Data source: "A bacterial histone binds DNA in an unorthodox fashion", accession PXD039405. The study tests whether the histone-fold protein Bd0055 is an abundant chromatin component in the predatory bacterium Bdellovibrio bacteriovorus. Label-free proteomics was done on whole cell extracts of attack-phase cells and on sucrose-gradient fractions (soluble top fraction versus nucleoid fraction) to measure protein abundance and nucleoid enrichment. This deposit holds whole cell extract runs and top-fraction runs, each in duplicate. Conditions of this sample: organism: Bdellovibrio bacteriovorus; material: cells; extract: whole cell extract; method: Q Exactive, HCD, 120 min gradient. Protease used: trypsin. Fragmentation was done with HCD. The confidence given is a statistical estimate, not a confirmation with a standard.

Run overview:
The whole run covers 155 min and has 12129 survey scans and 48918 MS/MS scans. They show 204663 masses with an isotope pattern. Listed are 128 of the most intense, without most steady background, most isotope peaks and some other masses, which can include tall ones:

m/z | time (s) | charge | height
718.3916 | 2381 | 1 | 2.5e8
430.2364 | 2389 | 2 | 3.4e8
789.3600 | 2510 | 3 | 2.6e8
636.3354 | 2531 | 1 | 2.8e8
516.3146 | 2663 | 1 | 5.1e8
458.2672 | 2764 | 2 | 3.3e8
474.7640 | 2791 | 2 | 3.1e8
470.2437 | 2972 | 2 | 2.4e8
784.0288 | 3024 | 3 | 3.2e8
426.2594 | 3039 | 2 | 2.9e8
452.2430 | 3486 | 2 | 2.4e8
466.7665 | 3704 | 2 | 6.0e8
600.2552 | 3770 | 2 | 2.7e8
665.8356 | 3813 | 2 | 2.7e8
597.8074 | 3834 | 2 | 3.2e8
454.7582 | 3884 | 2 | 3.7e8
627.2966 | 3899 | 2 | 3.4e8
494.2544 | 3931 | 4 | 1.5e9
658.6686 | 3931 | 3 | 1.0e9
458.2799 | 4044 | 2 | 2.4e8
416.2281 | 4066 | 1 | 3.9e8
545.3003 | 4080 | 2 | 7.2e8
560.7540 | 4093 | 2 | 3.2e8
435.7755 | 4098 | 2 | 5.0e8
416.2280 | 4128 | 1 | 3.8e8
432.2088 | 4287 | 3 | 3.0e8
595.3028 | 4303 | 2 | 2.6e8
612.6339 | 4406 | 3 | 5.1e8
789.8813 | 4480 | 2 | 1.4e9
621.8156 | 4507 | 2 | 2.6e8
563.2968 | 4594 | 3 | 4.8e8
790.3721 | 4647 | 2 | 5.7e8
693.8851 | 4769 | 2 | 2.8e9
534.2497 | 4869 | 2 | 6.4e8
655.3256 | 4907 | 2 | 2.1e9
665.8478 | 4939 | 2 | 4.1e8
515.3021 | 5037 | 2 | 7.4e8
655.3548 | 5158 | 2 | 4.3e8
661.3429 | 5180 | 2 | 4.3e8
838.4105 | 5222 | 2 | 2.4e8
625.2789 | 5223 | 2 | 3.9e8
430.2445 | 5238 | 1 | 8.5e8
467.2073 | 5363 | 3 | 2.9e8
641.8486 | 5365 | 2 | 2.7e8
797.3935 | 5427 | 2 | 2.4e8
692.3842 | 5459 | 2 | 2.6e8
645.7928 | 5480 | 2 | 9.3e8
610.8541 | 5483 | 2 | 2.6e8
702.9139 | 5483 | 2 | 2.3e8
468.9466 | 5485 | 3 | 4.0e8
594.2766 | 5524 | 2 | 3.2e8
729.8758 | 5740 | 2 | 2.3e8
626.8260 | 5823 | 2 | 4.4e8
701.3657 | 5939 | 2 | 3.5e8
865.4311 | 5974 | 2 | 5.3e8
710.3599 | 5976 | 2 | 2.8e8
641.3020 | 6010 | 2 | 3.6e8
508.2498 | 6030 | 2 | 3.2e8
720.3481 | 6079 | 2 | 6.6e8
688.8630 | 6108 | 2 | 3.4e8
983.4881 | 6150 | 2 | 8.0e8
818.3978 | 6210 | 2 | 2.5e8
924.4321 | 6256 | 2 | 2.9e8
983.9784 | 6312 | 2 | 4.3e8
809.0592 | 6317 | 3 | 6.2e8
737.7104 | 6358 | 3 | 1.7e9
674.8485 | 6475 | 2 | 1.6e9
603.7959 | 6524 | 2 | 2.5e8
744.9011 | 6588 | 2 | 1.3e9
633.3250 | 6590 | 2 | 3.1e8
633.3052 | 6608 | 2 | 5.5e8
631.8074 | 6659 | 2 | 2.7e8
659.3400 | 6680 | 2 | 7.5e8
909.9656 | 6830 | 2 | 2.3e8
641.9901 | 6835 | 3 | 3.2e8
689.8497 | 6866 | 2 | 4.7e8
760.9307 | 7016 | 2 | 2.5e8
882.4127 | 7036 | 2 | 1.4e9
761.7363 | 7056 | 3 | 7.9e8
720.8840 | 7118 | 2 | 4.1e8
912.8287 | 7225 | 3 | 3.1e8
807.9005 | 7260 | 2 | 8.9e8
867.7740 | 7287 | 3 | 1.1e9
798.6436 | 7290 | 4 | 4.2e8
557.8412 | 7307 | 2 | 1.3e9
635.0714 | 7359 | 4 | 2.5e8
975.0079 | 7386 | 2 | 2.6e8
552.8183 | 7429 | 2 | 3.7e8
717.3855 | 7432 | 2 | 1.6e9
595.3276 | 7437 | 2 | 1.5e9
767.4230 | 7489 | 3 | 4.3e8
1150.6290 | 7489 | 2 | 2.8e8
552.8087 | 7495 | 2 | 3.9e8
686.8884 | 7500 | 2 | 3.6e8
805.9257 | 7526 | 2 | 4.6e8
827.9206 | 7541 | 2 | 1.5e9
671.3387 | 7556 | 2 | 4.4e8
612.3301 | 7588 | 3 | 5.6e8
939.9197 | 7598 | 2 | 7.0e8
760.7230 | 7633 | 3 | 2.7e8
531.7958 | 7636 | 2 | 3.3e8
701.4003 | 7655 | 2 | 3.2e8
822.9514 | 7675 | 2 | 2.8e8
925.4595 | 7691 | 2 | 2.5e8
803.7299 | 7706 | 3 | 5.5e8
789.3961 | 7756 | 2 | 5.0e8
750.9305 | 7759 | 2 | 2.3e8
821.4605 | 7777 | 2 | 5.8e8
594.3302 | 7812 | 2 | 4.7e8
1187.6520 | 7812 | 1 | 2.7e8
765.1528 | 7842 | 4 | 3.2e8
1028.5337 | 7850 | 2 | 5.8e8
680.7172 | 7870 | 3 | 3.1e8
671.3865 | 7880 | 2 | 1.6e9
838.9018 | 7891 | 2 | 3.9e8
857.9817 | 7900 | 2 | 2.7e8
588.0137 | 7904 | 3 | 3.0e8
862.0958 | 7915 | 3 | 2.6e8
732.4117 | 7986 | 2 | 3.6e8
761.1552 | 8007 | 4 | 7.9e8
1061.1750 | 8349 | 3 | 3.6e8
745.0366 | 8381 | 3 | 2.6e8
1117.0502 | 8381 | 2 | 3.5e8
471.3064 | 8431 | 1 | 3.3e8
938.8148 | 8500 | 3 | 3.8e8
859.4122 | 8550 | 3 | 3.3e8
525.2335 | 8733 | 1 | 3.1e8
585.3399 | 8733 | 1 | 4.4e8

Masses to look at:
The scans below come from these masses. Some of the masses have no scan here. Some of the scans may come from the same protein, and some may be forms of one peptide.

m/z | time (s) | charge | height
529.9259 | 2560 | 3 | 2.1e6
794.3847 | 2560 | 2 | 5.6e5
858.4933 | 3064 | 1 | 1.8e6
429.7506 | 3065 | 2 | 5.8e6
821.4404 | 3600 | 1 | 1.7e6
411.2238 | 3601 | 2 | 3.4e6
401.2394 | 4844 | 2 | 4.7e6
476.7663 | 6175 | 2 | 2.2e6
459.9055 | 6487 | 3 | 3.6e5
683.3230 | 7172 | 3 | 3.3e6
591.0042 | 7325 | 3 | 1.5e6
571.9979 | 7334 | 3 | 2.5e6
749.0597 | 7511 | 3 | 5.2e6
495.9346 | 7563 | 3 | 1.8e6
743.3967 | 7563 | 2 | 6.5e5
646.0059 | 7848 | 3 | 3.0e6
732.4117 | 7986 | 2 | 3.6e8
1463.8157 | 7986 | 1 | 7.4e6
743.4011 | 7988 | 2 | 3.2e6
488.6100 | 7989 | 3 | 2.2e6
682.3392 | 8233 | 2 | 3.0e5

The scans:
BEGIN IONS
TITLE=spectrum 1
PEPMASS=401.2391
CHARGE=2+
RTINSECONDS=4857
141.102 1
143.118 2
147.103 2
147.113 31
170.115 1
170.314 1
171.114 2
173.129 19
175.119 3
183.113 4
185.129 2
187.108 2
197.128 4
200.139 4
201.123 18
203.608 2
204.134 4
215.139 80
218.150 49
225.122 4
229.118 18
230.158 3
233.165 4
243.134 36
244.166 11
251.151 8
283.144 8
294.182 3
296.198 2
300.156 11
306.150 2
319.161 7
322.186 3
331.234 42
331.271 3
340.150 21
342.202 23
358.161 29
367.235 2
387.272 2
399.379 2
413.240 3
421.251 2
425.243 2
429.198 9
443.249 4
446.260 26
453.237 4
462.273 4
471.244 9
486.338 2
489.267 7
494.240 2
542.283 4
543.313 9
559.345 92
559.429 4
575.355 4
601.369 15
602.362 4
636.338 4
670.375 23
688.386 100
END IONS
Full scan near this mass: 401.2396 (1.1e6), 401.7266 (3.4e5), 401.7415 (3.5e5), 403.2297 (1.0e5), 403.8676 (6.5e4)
First choice: IELDLAK
ID confidence: 50%
Other possibilities: LEDLLAK 45%
Another sequence also explains some of the peaks.
Fragment ions for the first candidate: y1 = 147.113, y2 = 218.150, y3 = 331.234, y4 = 446.260, y5 = 559.345, y6 = 688.386, b2 = 243.134, b4 = 471.244, y2-H2O = 200.139, y2-NH3 = 201.123, y6-H2O = 670.375, b2-H2O = 225.122, b4-H2O = 453.237, a2 = 215.139, a4 = 443.249, internal LA = 185.129, internal LD = 229.118, internal DLA = 300.156, internal ELD-H2O = 340.150, internal LDL = 342.202, internal ELD = 358.161, internal LDLA = 413.240

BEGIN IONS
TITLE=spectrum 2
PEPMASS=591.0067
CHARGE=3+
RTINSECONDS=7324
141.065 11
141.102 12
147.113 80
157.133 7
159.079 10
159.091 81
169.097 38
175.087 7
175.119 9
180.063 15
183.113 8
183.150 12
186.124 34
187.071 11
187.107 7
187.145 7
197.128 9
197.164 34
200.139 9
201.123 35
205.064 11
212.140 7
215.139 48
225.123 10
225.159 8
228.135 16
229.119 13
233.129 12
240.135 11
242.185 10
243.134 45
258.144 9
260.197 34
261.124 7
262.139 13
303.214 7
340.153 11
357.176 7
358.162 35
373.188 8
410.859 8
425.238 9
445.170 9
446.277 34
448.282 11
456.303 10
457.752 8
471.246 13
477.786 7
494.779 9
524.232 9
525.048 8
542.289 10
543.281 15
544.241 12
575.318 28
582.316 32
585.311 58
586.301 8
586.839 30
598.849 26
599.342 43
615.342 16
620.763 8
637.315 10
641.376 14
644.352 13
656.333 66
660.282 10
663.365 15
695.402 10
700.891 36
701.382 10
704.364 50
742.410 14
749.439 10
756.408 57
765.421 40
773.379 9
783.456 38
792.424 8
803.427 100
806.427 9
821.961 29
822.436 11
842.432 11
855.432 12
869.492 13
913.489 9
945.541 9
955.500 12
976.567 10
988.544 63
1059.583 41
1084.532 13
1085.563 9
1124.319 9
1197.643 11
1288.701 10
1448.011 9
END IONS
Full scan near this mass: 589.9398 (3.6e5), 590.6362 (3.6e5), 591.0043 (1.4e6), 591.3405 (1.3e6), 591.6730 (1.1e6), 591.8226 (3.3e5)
First choice: KIELDLAK[Carbamidomethyl]VEEWIK
ID confidence: 90%
Fragment ions: y1 = 147.113, y2 = 260.197, y3 = 446.277, y4 = 575.318, y5 = 704.364, y6 = 803.427, y7 = 988.544, y7 2+ = 494.779, y8 = 1059.583, y9 2+ = 586.839, y10 2+ = 644.352, y11 2+ = 700.891, y12 2+ = 765.421, y13 2+ = 821.961, b2 = 242.185, b5 = 599.342, b7 = 783.456, b10 2+ = 598.849, b11 2+ = 663.365, b12 2+ = 756.408, b2-NH3 = 225.159, b5-NH3 = 582.316, b6-NH3 = 695.402, internal LD-CO = 201.123, internal IE-CO = 215.139, internal IE-H2O = 225.123, internal LD = 229.119, internal IE = 243.134, internal ELD-H2O = 340.153, internal ELD = 358.162, internal EEW = 445.170, internal IELD = 471.246, internal VEEW = 544.241, immonium W = 159.091

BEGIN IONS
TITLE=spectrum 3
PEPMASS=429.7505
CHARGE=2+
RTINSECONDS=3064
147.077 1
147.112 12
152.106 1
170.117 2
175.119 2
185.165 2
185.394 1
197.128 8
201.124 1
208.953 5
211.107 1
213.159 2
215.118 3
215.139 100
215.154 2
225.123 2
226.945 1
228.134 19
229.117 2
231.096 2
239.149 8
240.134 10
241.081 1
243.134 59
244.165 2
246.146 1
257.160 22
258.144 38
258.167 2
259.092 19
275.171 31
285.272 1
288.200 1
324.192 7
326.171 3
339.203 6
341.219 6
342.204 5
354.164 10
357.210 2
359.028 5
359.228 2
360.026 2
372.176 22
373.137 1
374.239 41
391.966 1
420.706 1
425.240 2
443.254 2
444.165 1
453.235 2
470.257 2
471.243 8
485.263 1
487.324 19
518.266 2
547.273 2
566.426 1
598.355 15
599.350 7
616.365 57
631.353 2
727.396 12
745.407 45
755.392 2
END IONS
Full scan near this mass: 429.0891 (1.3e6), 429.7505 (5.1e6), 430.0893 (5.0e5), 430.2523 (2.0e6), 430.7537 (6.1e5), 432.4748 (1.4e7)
First choice: LEEIVQK
ID confidence: 99%
Fragment ions: y1 = 147.112, y2 = 275.171, y3 = 374.239, y4 = 487.324, y4 2+ = 244.165, y5 = 616.365, y6 = 745.407, b2 = 243.134, b3 = 372.176, b4 = 485.263, y2-H2O = 257.160, y2-NH3 = 258.144, y3-NH3 = 357.210, y5-H2O = 598.355, y6-H2O = 727.396, b2-H2O = 225.123, b3-H2O = 354.164, a2 = 215.139, internal IV-CO = 185.165, internal IV = 213.159, internal VQ = 228.134, internal EE-CO = 231.096, internal EE-H2O = 241.081, internal EE = 259.092, internal EIV-H2O = 324.192, internal IVQ = 341.219, internal EIV = 342.204, internal EIVQ = 470.257, internal EEIV = 471.243

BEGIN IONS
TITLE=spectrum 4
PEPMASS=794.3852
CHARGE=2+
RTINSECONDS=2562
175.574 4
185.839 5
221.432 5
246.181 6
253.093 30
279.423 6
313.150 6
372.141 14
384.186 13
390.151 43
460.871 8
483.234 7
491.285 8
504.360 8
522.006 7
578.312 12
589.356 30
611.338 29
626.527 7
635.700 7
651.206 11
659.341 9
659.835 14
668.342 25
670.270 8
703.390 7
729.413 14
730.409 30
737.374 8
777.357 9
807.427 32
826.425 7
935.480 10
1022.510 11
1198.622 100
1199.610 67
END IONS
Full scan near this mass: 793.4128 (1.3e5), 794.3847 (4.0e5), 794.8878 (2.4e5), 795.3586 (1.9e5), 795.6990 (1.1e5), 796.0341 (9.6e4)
First choice: DHHPNQLSGGELQR
ID confidence: 60%
Other possibilities: other 40%
Fragment ions: y6 = 659.341, y11 = 1198.622, y12 2+ = 668.342, b2 = 253.093, b3 = 390.151, b3-H2O = 372.141

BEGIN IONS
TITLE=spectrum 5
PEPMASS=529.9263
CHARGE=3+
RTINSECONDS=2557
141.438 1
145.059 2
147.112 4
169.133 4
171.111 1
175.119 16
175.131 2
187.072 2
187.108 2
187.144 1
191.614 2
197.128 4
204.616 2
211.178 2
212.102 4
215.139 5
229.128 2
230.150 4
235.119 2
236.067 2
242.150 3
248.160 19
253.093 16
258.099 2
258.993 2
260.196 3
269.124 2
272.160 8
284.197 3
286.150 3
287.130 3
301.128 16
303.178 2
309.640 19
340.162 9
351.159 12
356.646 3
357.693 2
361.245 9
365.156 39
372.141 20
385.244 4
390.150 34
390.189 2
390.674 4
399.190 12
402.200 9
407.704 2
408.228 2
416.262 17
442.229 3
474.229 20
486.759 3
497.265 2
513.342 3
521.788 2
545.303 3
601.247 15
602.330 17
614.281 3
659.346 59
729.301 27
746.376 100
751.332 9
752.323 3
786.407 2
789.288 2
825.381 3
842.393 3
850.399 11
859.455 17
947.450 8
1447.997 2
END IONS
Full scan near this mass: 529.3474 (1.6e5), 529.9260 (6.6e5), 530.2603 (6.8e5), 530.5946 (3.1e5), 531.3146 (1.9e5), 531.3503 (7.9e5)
First choice: DHHPNQLSGGELQR
ID confidence: 99%
Fragment ions: y1 = 175.119, y2 = 303.178, y3 = 416.262, y4 = 545.303, y5 = 602.330, y6 = 659.346, y7 = 746.376, y8 = 859.455, b2 = 253.093, b3 = 390.150, b5 = 601.247, b5 2+ = 301.128, b6 = 729.301, b6 2+ = 365.156, b7 = 842.393, y2-NH3 = 286.150, b3-H2O = 372.141, b6-NH3 2+ = 356.646, internal SG = 145.059, internal GE = 187.072, internal PN = 212.102, internal HP = 235.119, internal QL = 242.150, internal PNQ = 340.162

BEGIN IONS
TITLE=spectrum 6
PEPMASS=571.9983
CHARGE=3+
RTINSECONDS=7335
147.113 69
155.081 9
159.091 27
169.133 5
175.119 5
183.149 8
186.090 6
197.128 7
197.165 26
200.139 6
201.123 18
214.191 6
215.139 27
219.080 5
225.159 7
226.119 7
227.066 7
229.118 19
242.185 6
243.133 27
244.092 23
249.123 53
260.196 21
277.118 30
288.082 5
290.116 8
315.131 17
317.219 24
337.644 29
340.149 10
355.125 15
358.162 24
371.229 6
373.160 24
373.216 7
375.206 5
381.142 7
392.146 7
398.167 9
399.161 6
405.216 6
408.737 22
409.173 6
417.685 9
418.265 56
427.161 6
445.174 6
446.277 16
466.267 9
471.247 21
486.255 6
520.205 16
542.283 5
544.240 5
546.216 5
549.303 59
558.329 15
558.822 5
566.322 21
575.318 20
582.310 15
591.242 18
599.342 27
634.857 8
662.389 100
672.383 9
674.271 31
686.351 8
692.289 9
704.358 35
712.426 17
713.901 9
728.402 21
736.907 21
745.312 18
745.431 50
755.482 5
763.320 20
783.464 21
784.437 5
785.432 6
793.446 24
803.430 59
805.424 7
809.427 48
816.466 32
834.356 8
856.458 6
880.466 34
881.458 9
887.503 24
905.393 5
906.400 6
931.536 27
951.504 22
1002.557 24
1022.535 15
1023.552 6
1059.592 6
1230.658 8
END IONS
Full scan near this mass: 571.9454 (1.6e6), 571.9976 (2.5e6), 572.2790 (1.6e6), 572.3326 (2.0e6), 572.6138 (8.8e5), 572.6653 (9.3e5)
Relative to scan 2, the neutral mass is about 57.03 Da lighter. The peaks in common include scan 2's b5, b7, y1, y2, y3, y4, y5 and y6. Shifted by that mass, divided by the ion's charge: scan 2's b11 2+ to 634.857, y7 to 931.536, y7 2+ to 466.267, y8 to 1002.557, y9 2+ to 558.329.
First choice: KIELDLAKVEEWIK
ID confidence: 99%
Fragment ions: y1 = 147.113, y2 = 260.196, y3 = 446.277, y4 = 575.318, y5 = 704.358, y6 = 803.430, y7 = 931.536, y7 2+ = 466.267, y8 = 1002.557, y9 2+ = 558.329, y10 = 1230.658, y11 2+ = 672.383, y12 2+ = 736.907, y13 2+ = 793.446, b2 = 242.185, b3 = 371.229, b5 = 599.342, b6 = 712.426, b7 = 783.464, b11 2+ = 634.857, b13 2+ = 784.437, y5-H2O = 686.351, y6-H2O = 785.432, y12-NH3 2+ = 728.402, b2-NH3 = 225.159, b5-NH3 = 582.310, a2 = 214.191, prec-NH3 3+ = 566.322, internal ELD-H2O = 340.149, internal ELD = 358.162, internal EEW-H2O = 427.161, internal EEW = 445.174, internal IELD = 471.247, internal KVEE = 486.255, internal VEEW = 544.240, immonium W = 159.091
Probably co-isolated: FEDQATAAAM[Oxidation]LMTGIK (3+, m/z 571.94): b2 = 277.118, y3 = 317.219, b3 = 392.146, y4 = 418.265, b4 = 520.205, y5 = 549.303, b5 = 591.242, y6 = 662.389, b6 = 692.289, y7 = 809.427, y8 = 880.466, y9 = 951.504, y10 = 1022.535

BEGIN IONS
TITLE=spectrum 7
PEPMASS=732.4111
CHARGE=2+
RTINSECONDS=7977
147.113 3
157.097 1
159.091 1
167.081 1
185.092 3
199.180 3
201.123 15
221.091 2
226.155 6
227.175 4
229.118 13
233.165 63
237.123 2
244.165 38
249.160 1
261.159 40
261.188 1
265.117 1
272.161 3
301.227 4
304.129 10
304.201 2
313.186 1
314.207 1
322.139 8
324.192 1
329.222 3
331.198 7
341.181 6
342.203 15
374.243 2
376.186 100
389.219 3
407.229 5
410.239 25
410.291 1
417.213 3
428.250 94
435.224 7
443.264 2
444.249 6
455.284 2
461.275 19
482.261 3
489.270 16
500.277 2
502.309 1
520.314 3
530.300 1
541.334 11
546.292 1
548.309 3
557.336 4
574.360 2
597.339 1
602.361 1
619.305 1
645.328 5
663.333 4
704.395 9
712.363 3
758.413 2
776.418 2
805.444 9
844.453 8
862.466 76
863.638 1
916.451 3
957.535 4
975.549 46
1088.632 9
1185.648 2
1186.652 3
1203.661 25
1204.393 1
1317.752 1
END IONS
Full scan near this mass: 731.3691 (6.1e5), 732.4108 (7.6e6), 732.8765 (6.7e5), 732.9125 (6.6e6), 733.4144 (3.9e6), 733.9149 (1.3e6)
First choice: FLDILGTYIPSPK
ID confidence: 99%
Fragment ions: y1 = 147.113, y2 = 244.165, y3 = 331.198, y4 = 428.250, y5 = 541.334, y6 = 704.395, y7 = 805.444, y8 = 862.466, y9 = 975.549, y10 = 1088.632, y11 = 1203.661, b2 = 261.159, b3 = 376.186, b4 = 489.270, y2-H2O = 226.155, y3-H2O = 313.186, y4-H2O = 410.239, y8-H2O = 844.453, y9-H2O = 957.535, y11-H2O = 1185.648, a2 = 233.165, a4 = 461.275, internal PS-CO = 157.097, internal PS-H2O = 167.081, internal PS = 185.092, internal IL-CO = 199.180, internal LD-CO = 201.123, internal IL = 227.175, internal LD = 229.118, internal TY-CO = 237.123, internal TY = 265.117, internal LGT = 272.161, internal GTY-H2O = 304.129, internal GTY = 322.139, internal LDI = 342.203, internal LGTY = 435.224, internal LDIL = 455.284, y11-H2O isotope = 1186.652

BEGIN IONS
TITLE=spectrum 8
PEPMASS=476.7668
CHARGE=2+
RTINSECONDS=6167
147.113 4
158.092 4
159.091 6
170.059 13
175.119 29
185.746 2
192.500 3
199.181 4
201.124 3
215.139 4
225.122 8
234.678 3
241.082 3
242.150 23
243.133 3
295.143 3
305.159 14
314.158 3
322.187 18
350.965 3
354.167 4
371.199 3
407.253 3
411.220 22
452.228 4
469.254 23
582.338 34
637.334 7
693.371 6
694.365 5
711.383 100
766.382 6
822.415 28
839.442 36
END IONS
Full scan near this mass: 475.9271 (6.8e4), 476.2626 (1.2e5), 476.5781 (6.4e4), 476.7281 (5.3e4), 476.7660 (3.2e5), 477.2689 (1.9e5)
First choice: IQELFFR
ID confidence: 99%
Fragment ions: y1 = 175.119, y2 = 322.187, y3 = 469.254, y4 = 582.338, y5 = 711.383, y6 = 839.442, b2 = 242.150, y1-NH3 = 158.092, y2-NH3 = 305.159, y3-NH3 = 452.228, y5-H2O = 693.371, y6-NH3 = 822.415, y6-H2O 2+ = 411.220, b2-NH3 = 225.122, b3-NH3 = 354.167, internal EL-CO = 215.139, internal EL = 243.133, internal FF = 295.143

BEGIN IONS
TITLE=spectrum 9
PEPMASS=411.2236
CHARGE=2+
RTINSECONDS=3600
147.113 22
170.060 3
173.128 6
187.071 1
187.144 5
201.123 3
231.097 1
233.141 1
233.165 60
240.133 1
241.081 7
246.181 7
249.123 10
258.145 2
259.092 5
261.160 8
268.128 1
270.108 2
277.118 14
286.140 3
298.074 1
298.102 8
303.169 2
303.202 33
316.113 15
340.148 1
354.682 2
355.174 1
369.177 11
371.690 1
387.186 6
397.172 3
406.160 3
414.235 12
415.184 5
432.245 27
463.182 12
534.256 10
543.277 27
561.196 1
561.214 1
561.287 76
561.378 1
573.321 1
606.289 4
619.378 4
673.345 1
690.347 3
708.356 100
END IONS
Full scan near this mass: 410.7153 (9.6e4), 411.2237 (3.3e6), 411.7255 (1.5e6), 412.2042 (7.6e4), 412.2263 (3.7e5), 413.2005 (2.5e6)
First choice: LFEEGVK
ID confidence: 99%
Fragment ions: y1 = 147.113, y2 = 246.181, y3 = 303.202, y4 = 432.245, y5 = 561.287, y6 = 708.356, y6 2+ = 354.682, b2 = 261.160, y4-H2O = 414.235, y5-H2O = 543.277, y6-H2O = 690.347, a2 = 233.165, internal EG = 187.071, internal EE-CO = 231.097, internal EE-H2O = 241.081, internal FE-CO = 249.123, internal EE = 259.092, internal EGV-H2O = 268.128, internal FE = 277.118, internal EGV = 286.140, internal EEG-H2O = 298.102, internal EEG = 316.113, internal FEE = 406.160, internal EEGV = 415.184, internal FEEG = 463.182

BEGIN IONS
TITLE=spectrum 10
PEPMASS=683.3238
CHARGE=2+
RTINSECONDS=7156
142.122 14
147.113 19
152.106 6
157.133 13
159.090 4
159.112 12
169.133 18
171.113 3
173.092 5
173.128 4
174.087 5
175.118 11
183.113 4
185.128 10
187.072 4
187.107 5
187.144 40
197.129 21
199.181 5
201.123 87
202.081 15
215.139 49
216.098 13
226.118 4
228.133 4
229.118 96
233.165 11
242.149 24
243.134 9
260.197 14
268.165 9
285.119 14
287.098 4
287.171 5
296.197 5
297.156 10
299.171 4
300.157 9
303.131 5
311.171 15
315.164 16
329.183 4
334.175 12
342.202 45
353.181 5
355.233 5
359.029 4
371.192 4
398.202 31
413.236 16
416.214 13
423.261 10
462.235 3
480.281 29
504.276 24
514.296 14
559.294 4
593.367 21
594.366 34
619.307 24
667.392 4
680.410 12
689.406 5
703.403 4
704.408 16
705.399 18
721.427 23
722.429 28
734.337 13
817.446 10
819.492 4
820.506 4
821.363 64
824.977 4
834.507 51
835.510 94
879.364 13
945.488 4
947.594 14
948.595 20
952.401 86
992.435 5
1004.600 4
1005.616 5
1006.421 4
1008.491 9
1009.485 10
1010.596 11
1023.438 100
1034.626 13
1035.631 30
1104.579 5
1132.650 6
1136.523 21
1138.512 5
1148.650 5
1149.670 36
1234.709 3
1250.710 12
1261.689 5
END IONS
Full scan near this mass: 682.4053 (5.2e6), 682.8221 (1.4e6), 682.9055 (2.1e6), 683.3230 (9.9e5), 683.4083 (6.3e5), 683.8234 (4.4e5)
First choice: DLLAMSDDELSR isolated at M+1
ID confidence: 99%
Fragment ions: y1 = 175.118, y4 = 504.276, y5 = 619.307, y6 = 734.337, y7 = 821.363, y8 = 952.401, y9 = 1023.438, y10 = 1136.523, b2 = 229.118, b3 = 342.202, b4 = 413.236, y9-NH3 = 1006.421, a2 = 201.123

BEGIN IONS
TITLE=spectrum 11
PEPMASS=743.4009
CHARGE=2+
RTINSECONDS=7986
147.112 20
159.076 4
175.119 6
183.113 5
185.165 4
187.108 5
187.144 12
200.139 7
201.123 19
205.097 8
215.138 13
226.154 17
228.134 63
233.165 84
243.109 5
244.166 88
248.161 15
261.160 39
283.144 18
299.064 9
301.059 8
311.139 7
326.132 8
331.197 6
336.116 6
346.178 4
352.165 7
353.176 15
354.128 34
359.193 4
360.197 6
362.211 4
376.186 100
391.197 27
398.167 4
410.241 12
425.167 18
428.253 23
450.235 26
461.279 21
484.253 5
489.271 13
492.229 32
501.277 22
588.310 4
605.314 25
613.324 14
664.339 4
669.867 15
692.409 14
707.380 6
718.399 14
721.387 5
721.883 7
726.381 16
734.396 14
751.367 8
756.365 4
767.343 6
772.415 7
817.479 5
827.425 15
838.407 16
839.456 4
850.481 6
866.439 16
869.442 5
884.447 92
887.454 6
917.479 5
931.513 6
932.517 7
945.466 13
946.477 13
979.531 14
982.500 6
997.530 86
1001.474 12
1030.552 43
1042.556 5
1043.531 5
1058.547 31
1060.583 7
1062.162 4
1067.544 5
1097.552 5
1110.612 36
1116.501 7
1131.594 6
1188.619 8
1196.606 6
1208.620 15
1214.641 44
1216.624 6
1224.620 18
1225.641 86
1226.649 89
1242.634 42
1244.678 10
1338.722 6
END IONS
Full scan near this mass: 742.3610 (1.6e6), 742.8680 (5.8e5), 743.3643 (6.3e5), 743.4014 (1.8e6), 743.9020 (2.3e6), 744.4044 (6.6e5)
First choice: unknown

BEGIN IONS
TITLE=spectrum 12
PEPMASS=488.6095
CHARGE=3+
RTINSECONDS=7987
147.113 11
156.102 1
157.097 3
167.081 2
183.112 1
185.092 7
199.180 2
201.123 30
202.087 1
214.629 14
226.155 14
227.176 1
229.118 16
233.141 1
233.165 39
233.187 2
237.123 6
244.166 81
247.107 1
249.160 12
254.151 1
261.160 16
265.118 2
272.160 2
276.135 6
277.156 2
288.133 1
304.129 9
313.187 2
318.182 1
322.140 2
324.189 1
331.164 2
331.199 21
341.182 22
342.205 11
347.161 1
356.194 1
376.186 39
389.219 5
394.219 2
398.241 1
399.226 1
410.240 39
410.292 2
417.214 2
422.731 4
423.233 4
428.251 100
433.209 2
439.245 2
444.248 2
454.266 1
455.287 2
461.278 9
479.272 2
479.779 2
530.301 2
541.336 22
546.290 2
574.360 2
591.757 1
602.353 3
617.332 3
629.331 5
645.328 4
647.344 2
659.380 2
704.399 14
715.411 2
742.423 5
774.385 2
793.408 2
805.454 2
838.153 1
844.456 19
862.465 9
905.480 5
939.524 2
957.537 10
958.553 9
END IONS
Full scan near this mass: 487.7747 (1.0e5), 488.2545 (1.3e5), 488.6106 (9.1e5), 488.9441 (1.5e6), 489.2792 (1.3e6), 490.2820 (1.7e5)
The same neutral mass as scan 7, at another charge and at about the same time. Shared peaks include that scan's y1, y2, y3, y4, y5, y6, y7 and y8.
First choice: FLDILGTYIPSPK
ID confidence: 99%
Fragment ions: y1 = 147.113, y2 = 244.166, y3 = 331.199, y4 = 428.251, y4 2+ = 214.629, y5 = 541.336, y6 = 704.399, y7 = 805.454, y8 = 862.465, b2 = 261.160, b3 = 376.186, b5 = 602.353, b6 = 659.380, y2-H2O = 226.155, y3-H2O = 313.187, y3-H2O 2+ = 157.097, y4-H2O = 410.240, y7-H2O 2+ = 394.219, y8-H2O = 844.456, y8-H2O 2+ = 422.731, y9-H2O = 957.537, y9-H2O 2+ = 479.272, b7-H2O = 742.423, b8-H2O = 905.480, a2 = 233.165, a5 = 574.360, internal PS-H2O = 167.081, internal PS = 185.092, internal IL-CO = 199.180, internal LD-CO = 201.123, internal IL = 227.176, internal LD = 229.118, internal TY-CO = 237.123, internal TY-H2O = 247.107, internal YI-CO = 249.160, internal LGT-H2O = 254.151, internal TY = 265.118, internal LGT = 272.160, internal YI = 277.156, internal GTY-H2O = 304.129, internal GTY = 322.140, internal LDI = 342.205, internal DILG = 399.226, internal LDIL = 455.287

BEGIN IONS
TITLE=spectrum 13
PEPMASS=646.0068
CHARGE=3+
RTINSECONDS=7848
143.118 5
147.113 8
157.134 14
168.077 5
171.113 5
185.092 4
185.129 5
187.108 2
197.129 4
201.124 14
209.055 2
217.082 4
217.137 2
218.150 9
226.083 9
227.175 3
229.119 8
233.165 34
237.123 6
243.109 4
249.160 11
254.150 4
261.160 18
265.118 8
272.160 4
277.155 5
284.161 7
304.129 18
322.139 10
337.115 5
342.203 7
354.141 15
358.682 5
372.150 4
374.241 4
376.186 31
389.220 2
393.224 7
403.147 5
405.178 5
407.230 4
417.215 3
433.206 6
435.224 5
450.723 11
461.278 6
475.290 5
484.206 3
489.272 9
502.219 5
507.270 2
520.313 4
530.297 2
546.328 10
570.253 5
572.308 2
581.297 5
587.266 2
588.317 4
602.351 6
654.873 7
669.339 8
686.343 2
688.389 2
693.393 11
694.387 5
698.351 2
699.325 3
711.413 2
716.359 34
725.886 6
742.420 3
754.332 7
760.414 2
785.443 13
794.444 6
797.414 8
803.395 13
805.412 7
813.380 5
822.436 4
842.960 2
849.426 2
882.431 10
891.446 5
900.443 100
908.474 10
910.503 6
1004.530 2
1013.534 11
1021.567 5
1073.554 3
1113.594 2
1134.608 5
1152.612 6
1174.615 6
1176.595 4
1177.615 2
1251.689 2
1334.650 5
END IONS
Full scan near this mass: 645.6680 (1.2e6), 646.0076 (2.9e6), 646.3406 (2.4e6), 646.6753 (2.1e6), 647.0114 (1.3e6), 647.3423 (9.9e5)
Compared with scan 7, this peptide measures about 472.19 Da heavier. Recurring here: scan 7's b2, b3, b4 and y1. Moved by the same mass: that scan's y2 to 716.359 (y6 here), y3 to 803.395 (y7 here), y4 to 900.443 (y8 here), y5 to 1013.534 (y9 here), y6 to 1176.595 (y10 here).
First choice: FLDILGTYIPSPK[Carboxymethyl]GNDK
ID confidence: 70%
Other possibilities: other 30%
Fragment ions: y1 = 147.113, y4 = 433.206, y6 = 716.359, y6 2+ = 358.682, y7 = 803.395, y8 = 900.443, y8 2+ = 450.723, y9 = 1013.534, y9 2+ = 507.270, y10 = 1176.595, y12 = 1334.650, b2 = 261.160, b3 = 376.186, b4 = 489.272, b5 = 602.351, b7 = 760.414, y6-H2O = 698.351, y6-NH3 = 699.325, y8-H2O = 882.431, b7-H2O = 742.420, a2 = 233.165, a4 = 461.278, internal LG-CO = 143.118, internal LG = 171.113, internal PS = 185.092, internal LD-CO = 201.124, internal IL = 227.175, internal LD = 229.119, internal TY-CO = 237.123, internal YI-CO = 249.160, internal LGT-H2O = 254.150, internal TY = 265.118, internal LGT = 272.160, internal YI = 277.155, internal PK[Carboxymethyl] = 284.161, internal GTY-H2O = 304.129, internal GTY = 322.139, internal LDI = 342.203, internal LGTY = 435.224, internal PK[Carboxymethyl]GND = 570.253

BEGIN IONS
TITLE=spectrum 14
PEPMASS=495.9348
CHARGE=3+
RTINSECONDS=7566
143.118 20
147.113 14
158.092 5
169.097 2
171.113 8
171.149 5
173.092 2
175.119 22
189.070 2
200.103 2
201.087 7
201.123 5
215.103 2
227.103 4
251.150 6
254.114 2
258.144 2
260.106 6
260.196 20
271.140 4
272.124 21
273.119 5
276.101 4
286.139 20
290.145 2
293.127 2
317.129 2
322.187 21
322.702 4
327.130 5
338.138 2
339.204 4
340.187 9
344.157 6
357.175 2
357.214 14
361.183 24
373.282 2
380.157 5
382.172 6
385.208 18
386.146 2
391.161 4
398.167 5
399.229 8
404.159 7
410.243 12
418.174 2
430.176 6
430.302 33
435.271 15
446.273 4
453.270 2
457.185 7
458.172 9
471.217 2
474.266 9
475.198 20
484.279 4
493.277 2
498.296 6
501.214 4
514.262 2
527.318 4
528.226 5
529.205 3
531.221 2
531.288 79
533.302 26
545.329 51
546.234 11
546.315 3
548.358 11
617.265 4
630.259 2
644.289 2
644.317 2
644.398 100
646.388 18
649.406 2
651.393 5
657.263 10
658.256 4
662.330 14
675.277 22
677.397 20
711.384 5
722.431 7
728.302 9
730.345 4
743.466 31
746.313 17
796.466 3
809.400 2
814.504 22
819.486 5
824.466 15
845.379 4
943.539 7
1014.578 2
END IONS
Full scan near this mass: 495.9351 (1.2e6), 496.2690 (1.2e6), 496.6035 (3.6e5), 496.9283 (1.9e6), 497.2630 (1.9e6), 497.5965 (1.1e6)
First choice: ALHLLEFMGLADR
ID confidence: 99%
Fragment ions: y1 = 175.119, y2 = 290.145, y3 = 361.183, y4 = 474.266, y5 = 531.288, y6 = 662.330, y7 = 809.400, b3 = 322.187, b4 = 435.271, b5 = 548.358, b6 = 677.397, b6 2+ = 339.204, b7 = 824.466, y1-NH3 = 158.092, y2-NH3 = 273.119, y3-NH3 = 344.157, y5-NH3 = 514.262, y6-H2O = 644.317, a6 = 649.406, a7 = 796.466, internal GLAD = 357.175, internal HLLE = 493.277

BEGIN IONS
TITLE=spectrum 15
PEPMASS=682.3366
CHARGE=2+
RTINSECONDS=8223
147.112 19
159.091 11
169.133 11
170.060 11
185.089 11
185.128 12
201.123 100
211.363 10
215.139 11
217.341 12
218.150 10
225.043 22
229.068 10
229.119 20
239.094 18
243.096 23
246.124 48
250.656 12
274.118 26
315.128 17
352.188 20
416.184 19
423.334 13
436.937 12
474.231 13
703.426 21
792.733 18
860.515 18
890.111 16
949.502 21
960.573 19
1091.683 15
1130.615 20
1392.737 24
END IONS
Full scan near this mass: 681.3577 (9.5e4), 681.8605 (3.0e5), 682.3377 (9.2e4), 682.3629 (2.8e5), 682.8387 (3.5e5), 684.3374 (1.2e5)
First choice: unassigned

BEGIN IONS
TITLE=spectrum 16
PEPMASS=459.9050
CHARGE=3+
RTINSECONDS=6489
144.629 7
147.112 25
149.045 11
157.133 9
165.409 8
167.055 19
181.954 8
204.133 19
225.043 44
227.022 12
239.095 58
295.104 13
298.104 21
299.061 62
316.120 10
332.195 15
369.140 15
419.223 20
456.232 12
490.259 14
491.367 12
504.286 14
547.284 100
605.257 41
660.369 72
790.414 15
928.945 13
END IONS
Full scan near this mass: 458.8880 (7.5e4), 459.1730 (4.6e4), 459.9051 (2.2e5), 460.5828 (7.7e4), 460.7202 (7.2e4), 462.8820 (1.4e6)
First choice: EGEAFAILGASGAGK
ID confidence: 99%
Fragment ions: y1 = 147.112, y2 = 204.133, y4 = 332.195, y5 = 419.223, y6 = 490.259, y7 = 547.284, y8 = 660.369, b3 = 316.120, b6 = 605.257, b3-H2O = 298.104, b4-H2O = 369.140

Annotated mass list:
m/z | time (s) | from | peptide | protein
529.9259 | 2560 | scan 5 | DHHPNQLSGGELQR | lolD
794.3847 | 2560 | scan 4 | DHHPNQLSGGELQR (uncertain) | lolD, if the peptide is right
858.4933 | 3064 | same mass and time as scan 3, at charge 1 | LEEIVQK | xseB
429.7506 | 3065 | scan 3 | LEEIVQK | xseB
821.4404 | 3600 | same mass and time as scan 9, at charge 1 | LFEEGVK | xseB
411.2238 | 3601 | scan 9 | LFEEGVK | xseB
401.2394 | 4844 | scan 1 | IELDLAK (uncertain) | rpsP (or a close relative), if the peptide is right
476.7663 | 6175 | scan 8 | IQELFFR | lolD
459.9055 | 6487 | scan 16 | EGEAFAILGASGAGK | lolD
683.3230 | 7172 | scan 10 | DLLAMSDDELSR isolated at M+1 | lolD
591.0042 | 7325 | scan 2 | KIELDLAK[Carbamidomethyl]VEEWIK | rpsP
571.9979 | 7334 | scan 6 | KIELDLAKVEEWIK | rpsP
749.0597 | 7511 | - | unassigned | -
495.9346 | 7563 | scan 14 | ALHLLEFMGLADR | lolD
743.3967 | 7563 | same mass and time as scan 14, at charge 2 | ALHLLEFMGLADR | lolD
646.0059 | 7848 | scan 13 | FLDILGTYIPSPK[Carboxymethyl]GNDK (uncertain) | rpsP, if the peptide is right
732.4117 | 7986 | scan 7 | FLDILGTYIPSPK | rpsP
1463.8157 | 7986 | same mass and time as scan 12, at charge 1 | FLDILGTYIPSPK | rpsP
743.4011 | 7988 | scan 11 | unassigned | -
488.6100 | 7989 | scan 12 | FLDILGTYIPSPK | rpsP
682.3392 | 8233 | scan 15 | unassigned | -

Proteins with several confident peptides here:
- Scans 2, 6, 7 and 12: 2 peptides of Small ribosomal subunit protein bS16 (rpsP, P62227). These scans cover residues 33-45 and 50-63 of its 82 residues. Scans 1 and 13 may belong here too.
- Scans 3 and 9: 2 peptides of Exodeoxyribonuclease 7 small subunit (xseB, Q6MR96). These scans cover residues 10-16 and 30-36 of its 74 residues.
- Scans 5, 8, 10, 14 and 16: 5 peptides of Lipoprotein-releasing system ATP-binding protein LolD (lolD, Q6MMY0). These scans cover residues 29-43, 67-78, 121-133, 135-148 and 179-185 of its 220 residues. Scan 4 may belong here too.